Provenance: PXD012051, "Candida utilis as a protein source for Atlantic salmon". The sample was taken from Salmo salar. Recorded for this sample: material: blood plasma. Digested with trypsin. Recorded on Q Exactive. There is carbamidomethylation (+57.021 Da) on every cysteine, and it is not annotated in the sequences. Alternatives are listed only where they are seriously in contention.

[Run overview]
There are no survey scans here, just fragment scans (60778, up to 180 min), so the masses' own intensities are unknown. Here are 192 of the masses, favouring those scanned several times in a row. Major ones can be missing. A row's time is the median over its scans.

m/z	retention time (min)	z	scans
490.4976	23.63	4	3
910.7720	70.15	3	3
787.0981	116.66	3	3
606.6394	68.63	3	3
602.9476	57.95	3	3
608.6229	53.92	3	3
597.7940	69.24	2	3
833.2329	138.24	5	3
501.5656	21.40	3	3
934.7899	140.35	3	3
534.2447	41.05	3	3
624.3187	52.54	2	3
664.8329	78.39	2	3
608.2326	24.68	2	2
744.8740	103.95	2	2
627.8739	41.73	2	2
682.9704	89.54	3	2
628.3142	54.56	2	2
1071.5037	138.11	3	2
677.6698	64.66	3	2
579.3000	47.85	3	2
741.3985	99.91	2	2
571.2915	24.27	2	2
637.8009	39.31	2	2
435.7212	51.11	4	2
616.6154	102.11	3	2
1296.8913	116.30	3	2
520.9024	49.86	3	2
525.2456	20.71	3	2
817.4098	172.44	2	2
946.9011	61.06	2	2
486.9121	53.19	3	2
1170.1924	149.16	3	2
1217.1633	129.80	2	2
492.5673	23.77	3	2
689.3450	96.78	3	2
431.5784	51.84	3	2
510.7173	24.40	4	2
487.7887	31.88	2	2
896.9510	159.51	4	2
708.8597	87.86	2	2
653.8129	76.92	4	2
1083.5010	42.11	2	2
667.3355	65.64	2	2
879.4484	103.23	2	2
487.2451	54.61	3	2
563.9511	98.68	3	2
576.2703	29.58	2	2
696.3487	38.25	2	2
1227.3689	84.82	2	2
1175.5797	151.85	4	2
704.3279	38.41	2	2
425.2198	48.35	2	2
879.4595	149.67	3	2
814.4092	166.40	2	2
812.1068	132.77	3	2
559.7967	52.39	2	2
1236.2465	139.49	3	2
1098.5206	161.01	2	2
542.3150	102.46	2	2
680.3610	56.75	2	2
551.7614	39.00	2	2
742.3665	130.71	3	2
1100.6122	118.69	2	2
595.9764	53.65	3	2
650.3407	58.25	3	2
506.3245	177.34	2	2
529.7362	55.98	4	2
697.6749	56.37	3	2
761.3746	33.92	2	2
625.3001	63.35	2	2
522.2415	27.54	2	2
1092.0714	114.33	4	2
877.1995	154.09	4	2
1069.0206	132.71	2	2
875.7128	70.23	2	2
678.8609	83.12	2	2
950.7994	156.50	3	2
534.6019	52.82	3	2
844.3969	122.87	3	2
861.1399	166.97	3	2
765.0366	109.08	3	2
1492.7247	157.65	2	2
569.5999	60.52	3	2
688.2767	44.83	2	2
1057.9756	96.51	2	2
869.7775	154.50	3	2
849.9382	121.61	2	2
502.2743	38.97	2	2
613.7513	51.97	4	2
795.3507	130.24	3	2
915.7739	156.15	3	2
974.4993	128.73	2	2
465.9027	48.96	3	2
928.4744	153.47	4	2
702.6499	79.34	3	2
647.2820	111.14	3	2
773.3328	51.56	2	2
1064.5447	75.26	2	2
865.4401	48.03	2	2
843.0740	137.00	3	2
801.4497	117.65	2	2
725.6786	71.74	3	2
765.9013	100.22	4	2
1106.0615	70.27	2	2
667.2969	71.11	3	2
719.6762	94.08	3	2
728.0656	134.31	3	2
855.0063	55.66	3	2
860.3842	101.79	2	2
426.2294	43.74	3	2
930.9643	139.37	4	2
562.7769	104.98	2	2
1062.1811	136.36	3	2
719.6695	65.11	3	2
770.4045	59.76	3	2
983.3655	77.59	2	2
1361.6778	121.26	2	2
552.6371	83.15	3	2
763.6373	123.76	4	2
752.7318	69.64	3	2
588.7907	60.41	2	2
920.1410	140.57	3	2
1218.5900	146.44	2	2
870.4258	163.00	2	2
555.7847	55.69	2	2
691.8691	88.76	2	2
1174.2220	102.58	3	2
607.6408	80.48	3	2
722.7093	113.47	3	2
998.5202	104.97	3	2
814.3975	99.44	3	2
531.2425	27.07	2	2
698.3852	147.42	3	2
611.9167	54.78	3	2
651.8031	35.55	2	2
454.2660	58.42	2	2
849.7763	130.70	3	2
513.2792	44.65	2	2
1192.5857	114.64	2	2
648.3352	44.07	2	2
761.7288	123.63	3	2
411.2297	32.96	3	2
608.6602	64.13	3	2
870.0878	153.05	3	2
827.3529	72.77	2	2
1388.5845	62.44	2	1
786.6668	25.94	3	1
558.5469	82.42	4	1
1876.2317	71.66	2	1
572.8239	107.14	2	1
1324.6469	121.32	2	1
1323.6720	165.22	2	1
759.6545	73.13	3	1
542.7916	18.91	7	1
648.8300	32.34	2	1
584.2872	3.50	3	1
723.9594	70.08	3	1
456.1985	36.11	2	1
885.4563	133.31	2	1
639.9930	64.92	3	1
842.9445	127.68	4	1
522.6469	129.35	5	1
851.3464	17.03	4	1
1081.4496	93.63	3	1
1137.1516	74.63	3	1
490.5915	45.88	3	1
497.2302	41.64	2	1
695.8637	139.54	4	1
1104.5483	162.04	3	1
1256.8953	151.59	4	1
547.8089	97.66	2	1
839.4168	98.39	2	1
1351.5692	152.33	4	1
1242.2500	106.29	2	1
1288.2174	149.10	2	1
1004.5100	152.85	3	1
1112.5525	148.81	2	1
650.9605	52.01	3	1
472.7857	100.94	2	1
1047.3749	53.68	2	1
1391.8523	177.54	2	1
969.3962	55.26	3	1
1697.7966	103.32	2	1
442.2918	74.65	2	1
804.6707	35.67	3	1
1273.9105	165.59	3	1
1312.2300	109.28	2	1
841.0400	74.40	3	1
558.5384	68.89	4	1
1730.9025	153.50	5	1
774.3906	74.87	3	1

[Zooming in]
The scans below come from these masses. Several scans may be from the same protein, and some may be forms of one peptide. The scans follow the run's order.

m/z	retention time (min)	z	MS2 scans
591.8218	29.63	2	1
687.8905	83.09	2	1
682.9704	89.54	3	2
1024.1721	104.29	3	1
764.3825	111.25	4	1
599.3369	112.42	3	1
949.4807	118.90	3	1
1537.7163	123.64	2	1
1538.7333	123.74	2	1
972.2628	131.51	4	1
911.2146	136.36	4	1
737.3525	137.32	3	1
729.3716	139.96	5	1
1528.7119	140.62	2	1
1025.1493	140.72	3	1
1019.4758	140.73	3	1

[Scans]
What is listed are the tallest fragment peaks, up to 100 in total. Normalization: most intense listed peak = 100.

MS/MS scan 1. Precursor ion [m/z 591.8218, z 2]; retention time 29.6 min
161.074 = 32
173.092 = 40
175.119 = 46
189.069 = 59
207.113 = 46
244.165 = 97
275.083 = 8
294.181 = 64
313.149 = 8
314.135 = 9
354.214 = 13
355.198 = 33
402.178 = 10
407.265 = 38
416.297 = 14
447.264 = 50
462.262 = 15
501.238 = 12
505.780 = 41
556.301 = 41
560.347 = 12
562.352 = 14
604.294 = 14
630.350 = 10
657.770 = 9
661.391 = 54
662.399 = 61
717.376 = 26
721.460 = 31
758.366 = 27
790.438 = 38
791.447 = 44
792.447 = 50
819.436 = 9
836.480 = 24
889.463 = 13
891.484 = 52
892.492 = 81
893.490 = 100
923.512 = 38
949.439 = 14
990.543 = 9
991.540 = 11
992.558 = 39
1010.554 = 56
Putative peptide: ATSSDKSVLFK
Certainty: 0.99
Peak assignments:
294.181: y2
407.265: y3
721.460: y6
836.480: y7
923.512: y8
462.262: y8²⁺
1010.554: y9
505.780: y9²⁺
556.301: y10²⁺
173.092: b2
889.463: b9
758.366: b8-H2O

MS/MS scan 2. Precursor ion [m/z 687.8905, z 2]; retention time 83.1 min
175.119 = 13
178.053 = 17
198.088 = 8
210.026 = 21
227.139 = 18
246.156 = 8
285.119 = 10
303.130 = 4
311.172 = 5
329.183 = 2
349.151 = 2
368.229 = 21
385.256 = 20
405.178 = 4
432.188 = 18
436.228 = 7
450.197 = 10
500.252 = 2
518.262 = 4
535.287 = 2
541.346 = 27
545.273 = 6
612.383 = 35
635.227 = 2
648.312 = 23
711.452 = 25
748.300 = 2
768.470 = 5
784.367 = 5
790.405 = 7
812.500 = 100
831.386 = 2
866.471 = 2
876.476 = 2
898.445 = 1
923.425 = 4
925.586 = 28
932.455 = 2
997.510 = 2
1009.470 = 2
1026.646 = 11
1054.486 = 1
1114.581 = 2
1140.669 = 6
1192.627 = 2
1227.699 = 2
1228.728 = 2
Putative peptide: FSNTITVAGVPIR
Certainty: 0.99
Peak assignments:
175.119: y1
385.256: y3
541.346: y5
612.383: y6
711.452: y7
812.500: y8
925.586: y9
1140.669: y11
1227.699: y12
349.151: b3
450.197: b4
368.229: y3-NH3
432.188: b4-H2O
545.273: b5-H2O
285.119: SNT-H2O internal
303.130: SNT internal
311.172: NTI-H2O internal
329.183: NTI internal

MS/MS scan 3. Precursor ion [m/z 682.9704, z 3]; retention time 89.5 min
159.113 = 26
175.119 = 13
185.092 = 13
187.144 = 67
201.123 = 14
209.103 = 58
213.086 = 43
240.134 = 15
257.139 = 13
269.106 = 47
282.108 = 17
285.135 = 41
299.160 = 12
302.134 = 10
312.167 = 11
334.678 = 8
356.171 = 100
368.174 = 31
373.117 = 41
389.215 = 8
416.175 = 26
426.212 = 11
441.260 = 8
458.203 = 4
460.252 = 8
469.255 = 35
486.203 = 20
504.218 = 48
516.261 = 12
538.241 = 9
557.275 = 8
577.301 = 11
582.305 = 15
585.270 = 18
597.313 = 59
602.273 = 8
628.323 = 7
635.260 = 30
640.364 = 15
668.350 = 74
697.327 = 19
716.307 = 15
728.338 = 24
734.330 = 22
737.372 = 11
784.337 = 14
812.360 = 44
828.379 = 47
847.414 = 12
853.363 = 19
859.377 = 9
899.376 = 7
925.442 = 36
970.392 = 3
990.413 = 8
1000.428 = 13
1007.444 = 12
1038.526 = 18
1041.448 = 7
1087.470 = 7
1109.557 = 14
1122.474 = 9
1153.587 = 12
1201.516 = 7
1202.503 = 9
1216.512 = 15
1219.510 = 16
Putative peptide: AHFLQACPDCLVMHFSN
Certainty: 0.99
Peak assignments:
504.218: y4
635.260: y5
734.330: y6
847.414: y7
1007.444: y8
1122.474: y9
1219.510: y10
209.103: b2
356.171: b3
469.255: b4
597.313: b5
299.160: b5²⁺
668.350: b6
334.678: b6²⁺
828.379: b7
925.442: b8
486.203: y4-H2O
716.307: y6-H2O
990.413: y8-NH3
1201.516: y10-H2O
1202.503: y10-NH3
441.260: a4
185.092: PD-CO internal
213.086: PD internal
257.139: HF-CO internal
269.106: MH internal
285.135: HF internal
368.174: VMH internal
373.117: CPD internal
389.215: FLQ internal
416.175: MHF internal
460.252: FLQA internal
585.270: PDCLV internal

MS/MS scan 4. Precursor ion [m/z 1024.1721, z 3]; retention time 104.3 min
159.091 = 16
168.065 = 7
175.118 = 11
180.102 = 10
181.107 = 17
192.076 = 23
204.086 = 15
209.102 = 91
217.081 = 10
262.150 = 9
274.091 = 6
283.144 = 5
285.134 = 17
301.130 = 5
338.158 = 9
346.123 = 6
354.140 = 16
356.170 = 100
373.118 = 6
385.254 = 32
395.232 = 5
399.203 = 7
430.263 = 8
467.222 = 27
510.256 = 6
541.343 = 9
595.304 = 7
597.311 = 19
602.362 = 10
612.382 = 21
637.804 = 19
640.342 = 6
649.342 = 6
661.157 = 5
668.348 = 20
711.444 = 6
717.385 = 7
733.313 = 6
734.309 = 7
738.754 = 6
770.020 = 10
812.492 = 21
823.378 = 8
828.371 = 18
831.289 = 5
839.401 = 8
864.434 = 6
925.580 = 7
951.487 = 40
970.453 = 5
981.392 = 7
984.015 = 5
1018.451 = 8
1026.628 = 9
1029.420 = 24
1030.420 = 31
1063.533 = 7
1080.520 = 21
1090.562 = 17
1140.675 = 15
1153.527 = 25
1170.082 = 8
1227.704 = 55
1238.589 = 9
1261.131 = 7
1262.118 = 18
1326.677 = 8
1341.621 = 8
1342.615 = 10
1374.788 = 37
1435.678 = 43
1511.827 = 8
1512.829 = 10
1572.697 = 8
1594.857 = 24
Compared with scan 3, the neutral mass is about 1023.61 Da heavier. The peaks in common include scan 3's b2, b3, b5, b6 and b7.
Putative peptide: AHFLQACPDCLVM[Oxidation]HFSNTITVAGVPIR
Certainty: 0.99
Peak assignments:
175.118: y1
385.254: y3
541.343: y5
612.382: y6
711.444: y7
812.492: y8
925.580: y9
1026.628: y10
1140.675: y11
1227.704: y12
1511.827: y14
209.102: b2
356.170: b3
597.311: b5
668.348: b6
828.371: b7
1594.857: y15-CH4SO
338.158: b3-H2O
181.107: a2
285.134: HF internal
373.118: CPD internal
1512.829: y14 iso1
Probable second peptide in the scan: SEEEDDDFESFDNIISR (2+, m/z 1023.93): b2 217.081, y2 262.150, b3 346.123, y5 602.362, y6 717.385, y8 951.487, y9 1080.520, y11 1342.615

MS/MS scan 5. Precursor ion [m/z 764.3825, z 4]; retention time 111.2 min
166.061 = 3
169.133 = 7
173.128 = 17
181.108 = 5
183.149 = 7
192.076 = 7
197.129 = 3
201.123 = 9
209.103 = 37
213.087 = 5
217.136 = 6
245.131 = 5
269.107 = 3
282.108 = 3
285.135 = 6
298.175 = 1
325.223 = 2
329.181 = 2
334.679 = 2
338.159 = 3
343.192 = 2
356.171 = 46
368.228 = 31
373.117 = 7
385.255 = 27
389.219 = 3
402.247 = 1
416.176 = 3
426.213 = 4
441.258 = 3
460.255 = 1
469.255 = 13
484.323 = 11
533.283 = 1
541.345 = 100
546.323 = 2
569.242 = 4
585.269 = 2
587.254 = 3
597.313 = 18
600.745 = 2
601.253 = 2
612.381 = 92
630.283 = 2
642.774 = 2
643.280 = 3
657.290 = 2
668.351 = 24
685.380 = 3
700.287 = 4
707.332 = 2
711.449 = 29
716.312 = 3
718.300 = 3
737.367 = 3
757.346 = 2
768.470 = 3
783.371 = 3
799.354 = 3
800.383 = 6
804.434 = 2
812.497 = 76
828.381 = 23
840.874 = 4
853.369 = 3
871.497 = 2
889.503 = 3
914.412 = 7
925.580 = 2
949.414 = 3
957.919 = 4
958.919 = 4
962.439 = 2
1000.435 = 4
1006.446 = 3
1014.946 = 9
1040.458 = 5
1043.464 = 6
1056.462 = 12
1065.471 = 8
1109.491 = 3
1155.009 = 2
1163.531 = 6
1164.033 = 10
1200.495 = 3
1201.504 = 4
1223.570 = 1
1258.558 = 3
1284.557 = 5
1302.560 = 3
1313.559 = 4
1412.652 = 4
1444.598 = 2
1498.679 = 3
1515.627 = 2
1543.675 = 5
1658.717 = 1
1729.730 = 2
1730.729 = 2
Relative to scan 4, this peptide measures about 15.99 Da lighter. The peaks in common include scan 4's b6, b7, y3, y5, y6, y7, y8 and y9.
Putative peptide: AHFLQACPDCLVMHFSNTITVAGVPIR
Certainty: 0.99
Peak assignments:
385.255: y3
484.323: y4
541.345: y5
612.381: y6
711.449: y7
812.497: y8
925.580: y9
209.103: b2
356.171: b3
469.255: b4
597.313: b5
668.351: b6
334.679: b6²⁺
828.381: b7
1040.458: b9
1200.495: b10
600.745: b10²⁺
657.290: b11²⁺
1412.652: b12
1543.675: b13
840.874: b14²⁺
914.412: b15²⁺
957.919: b16²⁺
1014.946: b17²⁺
1065.471: b18²⁺
368.228: y3-NH3
338.159: b3-H2O
949.414: b16-NH3²⁺
1056.462: b18-H2O²⁺
1163.531: b20-H2O²⁺
181.108: a2
441.258: a4
800.383: a7
169.133: VP-CO internal
173.128: TV-CO internal
197.129: VP internal
201.123: TV internal
213.087: PD internal
269.107: MH internal
285.135: HF internal
329.181: NTI internal
373.117: CPD internal
389.219: FLQ internal
416.176: MHF internal
460.255: FLQA internal
585.269: PDCLV internal
716.312: PDCLVM internal
1164.033: b20-H2O²⁺ iso1

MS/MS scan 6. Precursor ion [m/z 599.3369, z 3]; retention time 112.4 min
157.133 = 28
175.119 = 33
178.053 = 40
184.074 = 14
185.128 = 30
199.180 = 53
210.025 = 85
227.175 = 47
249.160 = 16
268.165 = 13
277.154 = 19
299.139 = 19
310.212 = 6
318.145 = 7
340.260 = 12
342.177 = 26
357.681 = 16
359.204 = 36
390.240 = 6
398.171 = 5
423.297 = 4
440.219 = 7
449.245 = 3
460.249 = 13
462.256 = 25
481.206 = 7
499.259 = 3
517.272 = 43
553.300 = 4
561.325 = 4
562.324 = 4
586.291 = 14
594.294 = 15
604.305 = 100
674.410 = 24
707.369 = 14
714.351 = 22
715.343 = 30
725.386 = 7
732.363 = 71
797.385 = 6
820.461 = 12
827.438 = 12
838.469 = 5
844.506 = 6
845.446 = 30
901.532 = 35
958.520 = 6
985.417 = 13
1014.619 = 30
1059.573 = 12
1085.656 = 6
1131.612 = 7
Putative peptide: VVALM[Oxidation]TVDLLRHQQ[Deamidated]R
Certainty: 0.15
Alternatives: VVALM[Oxidation]TVDLLRHQ[Deamidated]QR 0.10; something else 0.75
Peak assignments for the leading candidate:
175.119: y1
725.386: y5
838.469: y6
707.369: y11²⁺
845.446: b8
958.520: b9
827.438: b8-H2O

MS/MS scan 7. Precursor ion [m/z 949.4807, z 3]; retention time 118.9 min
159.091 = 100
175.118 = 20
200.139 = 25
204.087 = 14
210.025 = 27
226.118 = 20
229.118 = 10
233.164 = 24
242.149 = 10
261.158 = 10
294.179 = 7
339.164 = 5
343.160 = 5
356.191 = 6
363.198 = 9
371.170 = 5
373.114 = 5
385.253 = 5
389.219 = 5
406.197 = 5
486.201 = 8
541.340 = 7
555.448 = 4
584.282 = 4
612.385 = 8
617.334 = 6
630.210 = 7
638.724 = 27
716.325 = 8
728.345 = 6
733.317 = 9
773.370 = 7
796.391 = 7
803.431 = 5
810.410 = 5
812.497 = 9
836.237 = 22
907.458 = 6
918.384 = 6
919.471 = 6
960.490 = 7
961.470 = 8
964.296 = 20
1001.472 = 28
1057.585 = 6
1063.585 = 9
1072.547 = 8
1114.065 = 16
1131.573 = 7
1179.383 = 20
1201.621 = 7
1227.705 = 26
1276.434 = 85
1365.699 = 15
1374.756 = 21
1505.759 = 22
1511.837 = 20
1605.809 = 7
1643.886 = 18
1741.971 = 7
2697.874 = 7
Relative to scan 5, this peptide measures about 208.08 Da lighter. The peaks in common include that scan's y3, y5, y6 and y8.
Putative peptide: FLQACPDCLVMHFSNTITVAGVPIR
Certainty: 0.99
Peak assignments:
175.118: y1
385.253: y3
541.340: y5
612.385: y6
812.497: y8
1227.705: y12
1374.756: y13
1511.837: y14
1741.971: y16
1114.065: y20²⁺
261.158: b2
389.219: b3
233.164: a2
373.114: CPD internal
486.201: PDCL internal

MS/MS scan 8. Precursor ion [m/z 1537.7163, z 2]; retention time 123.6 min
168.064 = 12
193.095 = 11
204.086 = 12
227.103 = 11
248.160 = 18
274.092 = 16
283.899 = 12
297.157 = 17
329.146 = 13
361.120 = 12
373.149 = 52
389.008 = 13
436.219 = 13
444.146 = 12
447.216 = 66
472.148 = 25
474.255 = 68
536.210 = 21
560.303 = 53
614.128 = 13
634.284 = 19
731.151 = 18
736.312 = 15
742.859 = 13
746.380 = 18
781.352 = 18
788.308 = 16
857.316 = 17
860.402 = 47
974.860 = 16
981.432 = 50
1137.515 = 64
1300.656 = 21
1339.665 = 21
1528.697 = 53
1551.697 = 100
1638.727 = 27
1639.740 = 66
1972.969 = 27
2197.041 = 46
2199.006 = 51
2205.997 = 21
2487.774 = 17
Putative peptide: QAECLKFPQPAQFIYDGVAEFCPETK as its M+1 isotope
Certainty: 0.80
Alternatives: Q[Deamidated]AECLKFPQPAQFIYDGVAEFCPETK 0.05; something else 0.15
Peak assignments for the leading candidate:
248.160: y2
474.255: y4
634.284: y5
781.352: y6
981.432: y8
1137.515: y10
1528.697: y13
2197.041: y19
329.146: b3
472.148: b4-NH3
860.402: b7-NH3
297.157: QPA internal
361.120: AEC internal

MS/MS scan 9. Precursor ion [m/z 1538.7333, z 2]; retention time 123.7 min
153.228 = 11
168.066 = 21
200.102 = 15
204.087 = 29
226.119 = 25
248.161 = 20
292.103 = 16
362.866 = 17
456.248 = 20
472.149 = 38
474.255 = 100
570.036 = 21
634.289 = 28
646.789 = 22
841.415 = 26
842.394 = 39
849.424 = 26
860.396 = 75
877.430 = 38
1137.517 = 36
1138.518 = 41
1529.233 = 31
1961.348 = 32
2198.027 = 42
Putative peptide: QAECLKFPQPAQFIYDGVAEFCPETK as its M+3 isotope
Certainty: 0.40
Alternatives: QAECLKFPQPAQ[Deamidated]FIYDGVAEFCPETK as its M+2 isotope 0.10; QAECLKFPQ[Deamidated]PAQFIYDGVAEFCPETK as its M+2 isotope 0.05; something else 0.45
Peak assignments for the leading candidate:
248.161: y2
474.255: y4
634.289: y5
1137.517: y10
200.102: b2
877.430: b7
456.248: y4-H2O
472.149: b4-NH3
860.396: b7-NH3
1138.518: b20-NH3²⁺
849.424: a7
226.119: PQ internal

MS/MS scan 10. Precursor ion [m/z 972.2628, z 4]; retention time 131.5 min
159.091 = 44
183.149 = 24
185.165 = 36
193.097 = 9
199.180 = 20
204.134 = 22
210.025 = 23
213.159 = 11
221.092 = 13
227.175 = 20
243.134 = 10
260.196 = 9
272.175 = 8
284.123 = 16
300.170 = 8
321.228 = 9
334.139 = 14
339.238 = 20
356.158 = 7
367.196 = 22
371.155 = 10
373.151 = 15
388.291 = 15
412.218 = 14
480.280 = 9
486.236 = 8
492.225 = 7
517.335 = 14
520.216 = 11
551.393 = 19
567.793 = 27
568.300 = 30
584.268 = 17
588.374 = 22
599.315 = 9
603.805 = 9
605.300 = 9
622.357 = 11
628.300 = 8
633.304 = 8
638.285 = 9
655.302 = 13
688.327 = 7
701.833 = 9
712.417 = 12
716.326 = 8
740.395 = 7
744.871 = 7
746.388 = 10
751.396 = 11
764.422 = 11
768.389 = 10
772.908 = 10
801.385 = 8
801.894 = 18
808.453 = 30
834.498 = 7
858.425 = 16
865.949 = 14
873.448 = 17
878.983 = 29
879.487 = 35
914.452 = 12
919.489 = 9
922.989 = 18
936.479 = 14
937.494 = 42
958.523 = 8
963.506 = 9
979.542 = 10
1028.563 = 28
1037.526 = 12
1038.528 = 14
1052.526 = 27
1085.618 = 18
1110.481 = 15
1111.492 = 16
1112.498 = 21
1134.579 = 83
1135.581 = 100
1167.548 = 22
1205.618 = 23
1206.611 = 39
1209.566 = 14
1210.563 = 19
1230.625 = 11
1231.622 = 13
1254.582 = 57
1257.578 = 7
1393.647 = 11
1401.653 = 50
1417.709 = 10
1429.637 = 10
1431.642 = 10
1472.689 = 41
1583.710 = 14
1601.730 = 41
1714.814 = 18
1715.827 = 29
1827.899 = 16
Putative peptide: LVKPLPADKFNTVFGEWILIEAFSDDEGYAEKLK as its M+3 isotope
Certainty: 0.99
Peak assignments:
260.196: y2
388.291: y3
517.335: y4
588.374: y5
808.453: y7
937.494: y8
1052.526: y9
1167.548: y10
1254.582: y11
1401.653: y12
1472.689: y13
1601.730: y14
1714.814: y15
1827.899: y16
914.452: y16²⁺
213.159: b2
551.393: b5
834.498: b8
712.417: b13²⁺
878.983: b16²⁺
1028.563: b18²⁺
919.489: y8-H2O
1583.710: y14-H2O
963.506: b17-NH3²⁺
185.165: a2
284.123: PAD internal
334.139: FGE internal
339.238: KPL internal
373.151: GEW internal
412.218: PADK internal
486.236: GEWI internal
520.216: FGEW internal
622.357: PLPADK internal
159.091: imm. W
879.487: b16²⁺ iso1
1715.827: y15 iso1

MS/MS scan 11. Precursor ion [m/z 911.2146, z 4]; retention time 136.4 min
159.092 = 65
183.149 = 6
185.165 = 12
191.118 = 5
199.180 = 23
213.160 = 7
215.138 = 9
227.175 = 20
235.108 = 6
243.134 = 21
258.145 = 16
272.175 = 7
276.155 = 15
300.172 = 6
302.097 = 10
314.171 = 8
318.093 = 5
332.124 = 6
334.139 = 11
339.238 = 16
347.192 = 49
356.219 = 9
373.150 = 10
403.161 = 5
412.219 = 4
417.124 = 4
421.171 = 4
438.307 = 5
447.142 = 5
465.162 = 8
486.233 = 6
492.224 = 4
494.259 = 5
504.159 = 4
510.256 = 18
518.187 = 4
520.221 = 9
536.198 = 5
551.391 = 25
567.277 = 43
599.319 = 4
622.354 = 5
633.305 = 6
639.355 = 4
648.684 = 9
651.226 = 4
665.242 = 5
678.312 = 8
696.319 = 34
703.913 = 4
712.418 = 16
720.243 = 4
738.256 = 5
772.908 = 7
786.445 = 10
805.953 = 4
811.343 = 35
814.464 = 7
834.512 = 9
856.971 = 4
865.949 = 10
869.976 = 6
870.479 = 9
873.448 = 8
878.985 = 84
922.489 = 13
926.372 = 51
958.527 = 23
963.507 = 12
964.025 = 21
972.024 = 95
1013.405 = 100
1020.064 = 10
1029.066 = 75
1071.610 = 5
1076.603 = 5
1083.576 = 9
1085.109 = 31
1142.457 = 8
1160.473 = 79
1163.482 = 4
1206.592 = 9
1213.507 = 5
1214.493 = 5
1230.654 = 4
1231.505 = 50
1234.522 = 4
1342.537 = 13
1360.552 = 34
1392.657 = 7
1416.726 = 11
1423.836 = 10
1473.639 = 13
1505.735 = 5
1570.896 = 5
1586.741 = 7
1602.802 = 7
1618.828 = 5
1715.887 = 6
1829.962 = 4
Putative peptide: LVKPLPADKFNTVFGEWILIEAFSDDEGYAEK
Certainty: 0.99
Peak assignments:
276.155: y2
347.192: y3
510.256: y4
567.277: y5
696.319: y6
811.343: y7
926.372: y8
1013.405: y9
1160.473: y10
1231.505: y11
1360.552: y12
1473.639: y13
213.160: b2
438.307: b4
551.391: b5
834.512: b8
1423.836: b13
712.418: b13²⁺
1570.896: b14
814.464: b15²⁺
878.985: b16²⁺
972.024: b17²⁺
1085.109: b19²⁺
258.145: y2-H2O
678.312: y6-H2O
1142.457: y10-H2O
1213.507: y11-H2O
1214.493: y11-NH3
1342.537: y12-H2O
805.953: b15-NH3²⁺
869.976: b16-H2O²⁺
870.479: b16-NH3²⁺
963.507: b17-NH3²⁺
1076.603: b19-NH3²⁺
185.165: a2
199.180: IL-CO internal
215.138: IE-CO internal
227.175: IL internal
235.108: FS internal
243.134: IE internal
272.175: WI-CO internal
300.172: WI internal
302.097: DEG internal
314.171: IEA internal
318.093: SDD internal
334.139: FGE internal
339.238: KPL internal
356.219: LIE internal
373.150: GEW internal
412.219: PADK internal
417.124: DDEG internal
421.171: AFSD internal
465.162: FSDD internal
486.233: GEWI internal
494.259: PLPAD internal
520.221: FGEW internal
622.354: PLPADK internal
159.092: imm. W

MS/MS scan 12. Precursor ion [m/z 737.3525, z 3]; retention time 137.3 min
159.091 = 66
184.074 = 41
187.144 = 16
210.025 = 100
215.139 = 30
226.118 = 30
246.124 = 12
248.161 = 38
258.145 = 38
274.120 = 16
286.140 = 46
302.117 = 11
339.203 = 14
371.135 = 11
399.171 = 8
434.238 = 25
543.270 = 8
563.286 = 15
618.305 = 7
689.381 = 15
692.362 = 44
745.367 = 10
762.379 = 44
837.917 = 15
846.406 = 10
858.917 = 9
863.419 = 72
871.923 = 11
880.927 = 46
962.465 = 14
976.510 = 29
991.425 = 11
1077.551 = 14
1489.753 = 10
Putative peptide: no peptide assigned

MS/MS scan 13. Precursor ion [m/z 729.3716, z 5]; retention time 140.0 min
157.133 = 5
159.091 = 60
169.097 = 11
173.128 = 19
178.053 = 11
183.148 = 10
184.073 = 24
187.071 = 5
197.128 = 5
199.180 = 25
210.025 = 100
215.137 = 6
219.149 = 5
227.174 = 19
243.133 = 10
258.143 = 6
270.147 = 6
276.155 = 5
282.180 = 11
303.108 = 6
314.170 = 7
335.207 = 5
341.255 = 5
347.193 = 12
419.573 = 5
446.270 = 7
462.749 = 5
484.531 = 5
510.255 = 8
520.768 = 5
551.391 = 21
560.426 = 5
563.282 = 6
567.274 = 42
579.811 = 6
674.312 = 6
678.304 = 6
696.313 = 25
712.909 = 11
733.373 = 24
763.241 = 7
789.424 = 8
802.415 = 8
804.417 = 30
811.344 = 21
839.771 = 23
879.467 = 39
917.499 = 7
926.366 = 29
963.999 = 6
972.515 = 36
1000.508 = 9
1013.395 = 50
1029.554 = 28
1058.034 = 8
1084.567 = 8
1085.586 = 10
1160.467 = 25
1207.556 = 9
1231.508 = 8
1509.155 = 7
Against scan 11, the neutral mass is about 0.99 Da heavier. The peaks in common include that scan's y4, y5, y6, y7, y8, y9, y10 and y11. Shifted by that mass, divided by the ion's charge: scan 11's b13²⁺ to 712.909, b16²⁺ to 879.467, b17²⁺ to 972.515, b19²⁺ to 1085.586.
Putative peptide: LVKPLPADKFN[Deamidated]TVFGEWILIEAFSDDEGYAEK
Certainty: 0.90
Peak assignments:
276.155: y2
347.193: y3
510.255: y4
567.274: y5
696.313: y6
811.344: y7
926.366: y8
1013.395: y9
1160.467: y10
1231.508: y11
341.255: b3
551.391: b5
712.909: b13²⁺
879.467: b16²⁺
972.515: b17²⁺
1085.586: b19²⁺
258.143: y2-H2O
678.304: y6-H2O
963.999: b17-NH3²⁺
169.097: PA internal
187.071: AD internal
199.180: IL-CO internal
215.137: IE-CO internal
227.174: IL internal
243.133: IE internal
282.180: LPA internal
314.170: IEA internal
674.312: PADKFN[Deamidated] internal
159.091: imm. W

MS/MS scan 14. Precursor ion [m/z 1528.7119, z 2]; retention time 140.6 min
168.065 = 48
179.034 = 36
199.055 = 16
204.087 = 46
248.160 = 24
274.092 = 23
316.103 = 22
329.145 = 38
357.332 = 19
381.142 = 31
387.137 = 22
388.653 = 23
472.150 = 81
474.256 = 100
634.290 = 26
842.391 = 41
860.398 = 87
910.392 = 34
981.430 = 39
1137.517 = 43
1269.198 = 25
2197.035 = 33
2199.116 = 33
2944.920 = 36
Putative peptide: [Gln->pyro-Glu]-QAECLKFPQPAQFIYDGVAEFCPETK
Certainty: 0.90
Peak assignments:
248.160: y2
474.256: y4
634.290: y5
910.392: y7
981.430: y8
1137.517: y10
2197.035: y19
472.150: b4
860.398: b7
842.391: b7-H2O

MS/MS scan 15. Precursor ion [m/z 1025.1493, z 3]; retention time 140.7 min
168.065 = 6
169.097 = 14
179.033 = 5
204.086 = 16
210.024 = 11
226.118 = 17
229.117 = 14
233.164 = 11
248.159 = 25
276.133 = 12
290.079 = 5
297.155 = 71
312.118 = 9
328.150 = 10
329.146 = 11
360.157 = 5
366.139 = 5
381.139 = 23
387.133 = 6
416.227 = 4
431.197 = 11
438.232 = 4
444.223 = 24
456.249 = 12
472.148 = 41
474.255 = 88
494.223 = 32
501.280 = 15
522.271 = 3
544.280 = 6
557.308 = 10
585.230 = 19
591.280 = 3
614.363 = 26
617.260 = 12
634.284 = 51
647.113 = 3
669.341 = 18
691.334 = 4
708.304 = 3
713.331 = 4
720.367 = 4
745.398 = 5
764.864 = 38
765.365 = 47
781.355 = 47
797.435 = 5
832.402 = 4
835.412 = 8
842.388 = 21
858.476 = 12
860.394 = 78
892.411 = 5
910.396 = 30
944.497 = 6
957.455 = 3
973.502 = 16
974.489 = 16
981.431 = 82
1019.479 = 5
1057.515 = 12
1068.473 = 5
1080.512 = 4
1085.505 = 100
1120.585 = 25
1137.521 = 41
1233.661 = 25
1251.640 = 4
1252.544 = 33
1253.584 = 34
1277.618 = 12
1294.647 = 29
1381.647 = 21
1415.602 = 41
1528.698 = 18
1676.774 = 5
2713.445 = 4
Against scan 14, the neutral mass is about 17.02 Da heavier. The peaks in common include scan 14's y2, y4, y5, y7, y8 and y10.
Putative peptide: QAECLKFPQPAQFIYDGVAEFCPETK
Certainty: 0.99
Peak assignments:
248.159: y2
474.255: y4
634.284: y5
781.355: y6
910.396: y7
981.431: y8
1080.512: y9
1137.521: y10
1252.544: y11
1415.602: y12
708.304: y12²⁺
1528.698: y13
764.864: y13²⁺
329.146: b3
974.489: b8
456.249: y4-H2O
229.117: y4-NH3²⁺
617.260: y5-NH3
312.118: b3-NH3
472.148: b4-NH3
585.230: b5-NH3
713.331: b6-NH3
860.394: b7-NH3
957.455: b8-NH3
1085.505: b9-NH3
1253.584: b11-NH3
1381.647: b12-NH3
691.334: b12-NH3²⁺
1019.479: prec-NH3³⁺
169.097: PA internal
226.118: PQ internal
276.133: QF internal
290.079: EC internal
297.155: QPA internal
328.150: PET internal
387.133: CPE internal
444.223: PAQF internal
501.280: KFPQ internal
557.308: PAQFI internal
720.367: PAQFIY internal
765.365: y13²⁺ iso1

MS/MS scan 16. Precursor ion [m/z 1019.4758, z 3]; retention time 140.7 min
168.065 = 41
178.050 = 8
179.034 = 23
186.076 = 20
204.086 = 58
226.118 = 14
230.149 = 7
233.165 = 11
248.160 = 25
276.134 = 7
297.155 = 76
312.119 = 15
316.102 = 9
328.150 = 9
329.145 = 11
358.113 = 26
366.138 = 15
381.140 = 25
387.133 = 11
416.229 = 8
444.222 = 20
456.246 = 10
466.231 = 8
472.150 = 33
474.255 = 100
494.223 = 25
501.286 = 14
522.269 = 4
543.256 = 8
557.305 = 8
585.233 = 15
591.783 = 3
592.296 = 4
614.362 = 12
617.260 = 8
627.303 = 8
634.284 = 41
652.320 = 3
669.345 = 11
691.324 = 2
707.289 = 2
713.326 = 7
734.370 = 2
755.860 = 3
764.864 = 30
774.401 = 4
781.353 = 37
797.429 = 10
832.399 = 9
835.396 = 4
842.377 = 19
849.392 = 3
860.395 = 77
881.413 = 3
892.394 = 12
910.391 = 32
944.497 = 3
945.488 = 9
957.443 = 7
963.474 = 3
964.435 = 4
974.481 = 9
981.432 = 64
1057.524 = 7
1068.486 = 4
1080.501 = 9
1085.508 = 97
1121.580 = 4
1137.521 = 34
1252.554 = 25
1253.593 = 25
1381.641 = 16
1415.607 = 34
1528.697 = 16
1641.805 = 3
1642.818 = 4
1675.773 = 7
Same neutral mass as scan 14, in a different charge state and at about the same time. Shared peaks include scan 14's b4, b7, y2, y4, y5, y7, y8 and y10.
Putative peptide: [Gln->pyro-Glu]-QAECLKFPQPAQFIYDGVAEFCPETK
Certainty: 0.99
Peak assignments:
248.160: y2
474.255: y4
634.284: y5
781.353: y6
910.391: y7
981.432: y8
1080.501: y9
1137.521: y10
1252.554: y11
1415.607: y12
1675.773: y14
312.119: b3
472.150: b4
585.233: b5
713.326: b6
860.395: b7
957.443: b8
1085.508: b9
543.256: b9²⁺
591.783: b10²⁺
1253.593: b11
627.303: b11²⁺
1381.641: b12
691.324: b12²⁺
764.864: b13²⁺
1641.805: b14
230.149: y2-H2O
456.246: y4-H2O
617.260: y5-NH3
892.394: y7-H2O
842.377: b7-H2O
1068.486: b9-NH3
755.860: b13-H2O²⁺
832.399: a7
226.118: PQ internal
276.134: QF internal
297.155: QPA internal
328.150: PET internal
387.133: CPE internal
444.222: PAQF internal
522.269: PQPAQ internal
557.305: PAQFI internal
1642.818: b14 iso1

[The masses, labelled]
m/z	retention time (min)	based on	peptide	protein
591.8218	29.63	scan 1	ATSSDKSVLFK	Saxitoxin and tetrodotoxin-binding protein 1 (A0A1S3SU51)
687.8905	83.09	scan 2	FSNTITVAGVPIR	Saxitoxin and tetrodotoxin-binding protein 1 (A0A1S3SU51)
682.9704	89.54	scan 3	AHFLQACPDCLVMHFSN	Saxitoxin and tetrodotoxin-binding protein 1 (A0A1S3SU51)
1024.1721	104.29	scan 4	AHFLQACPDCLVM[Oxidation]HFSNTITVAGVPIR	Saxitoxin and tetrodotoxin-binding protein 1 (A0A1S3SU51)
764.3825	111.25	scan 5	AHFLQACPDCLVMHFSNTITVAGVPIR	Saxitoxin and tetrodotoxin-binding protein 1 (A0A1S3SU51)
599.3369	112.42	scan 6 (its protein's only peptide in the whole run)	VVALM[Oxidation]TVDLLRHQQ[Deamidated]R (only a guess)	dync2h1, if the peptide is right (rests on one peptide)
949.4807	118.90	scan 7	FLQACPDCLVMHFSNTITVAGVPIR	Saxitoxin and tetrodotoxin-binding protein 1 (A0A1S3SU51)
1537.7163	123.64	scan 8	QAECLKFPQPAQFIYDGVAEFCPETK as its M+1 isotope (uncertain)	Saxitoxin and tetrodotoxin-binding protein 1 (A0A1S3SU51)
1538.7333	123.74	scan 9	QAECLKFPQPAQFIYDGVAEFCPETK as its M+3 isotope (only a guess)	Saxitoxin and tetrodotoxin-binding protein 1 (A0A1S3SU51), if the peptide is right
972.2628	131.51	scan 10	LVKPLPADKFNTVFGEWILIEAFSDDEGYAEKLK as its M+3 isotope	Saxitoxin and tetrodotoxin-binding protein 1 (A0A1S3SU51)
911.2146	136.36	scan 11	LVKPLPADKFNTVFGEWILIEAFSDDEGYAEK	Saxitoxin and tetrodotoxin-binding protein 1 (A0A1S3SU51)
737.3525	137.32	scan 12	unassigned	-
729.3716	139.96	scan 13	LVKPLPADKFN[Deamidated]TVFGEWILIEAFSDDEGYAEK	Saxitoxin and tetrodotoxin-binding protein 1 (A0A1S3SU51)
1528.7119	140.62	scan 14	[Gln->pyro-Glu]-QAECLKFPQPAQFIYDGVAEFCPETK	Saxitoxin and tetrodotoxin-binding protein 1 (A0A1S3SU51)
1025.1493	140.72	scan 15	QAECLKFPQPAQFIYDGVAEFCPETK	Saxitoxin and tetrodotoxin-binding protein 1 (A0A1S3SU51)
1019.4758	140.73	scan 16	[Gln->pyro-Glu]-QAECLKFPQPAQFIYDGVAEFCPETK	Saxitoxin and tetrodotoxin-binding protein 1 (A0A1S3SU51)

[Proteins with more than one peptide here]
- Scans 1, 2, 3, 4, 5, 7, 8, 10, 11, 13, 14, 15 and 16: 8 peptides of Saxitoxin and tetrodotoxin-binding protein 1 (LOC106611802, A0A1S3SU51). These scans cover residues 37-70, 81-91, 126-152 and 177-202 of its 207 residues. Scan 9 may belong here too.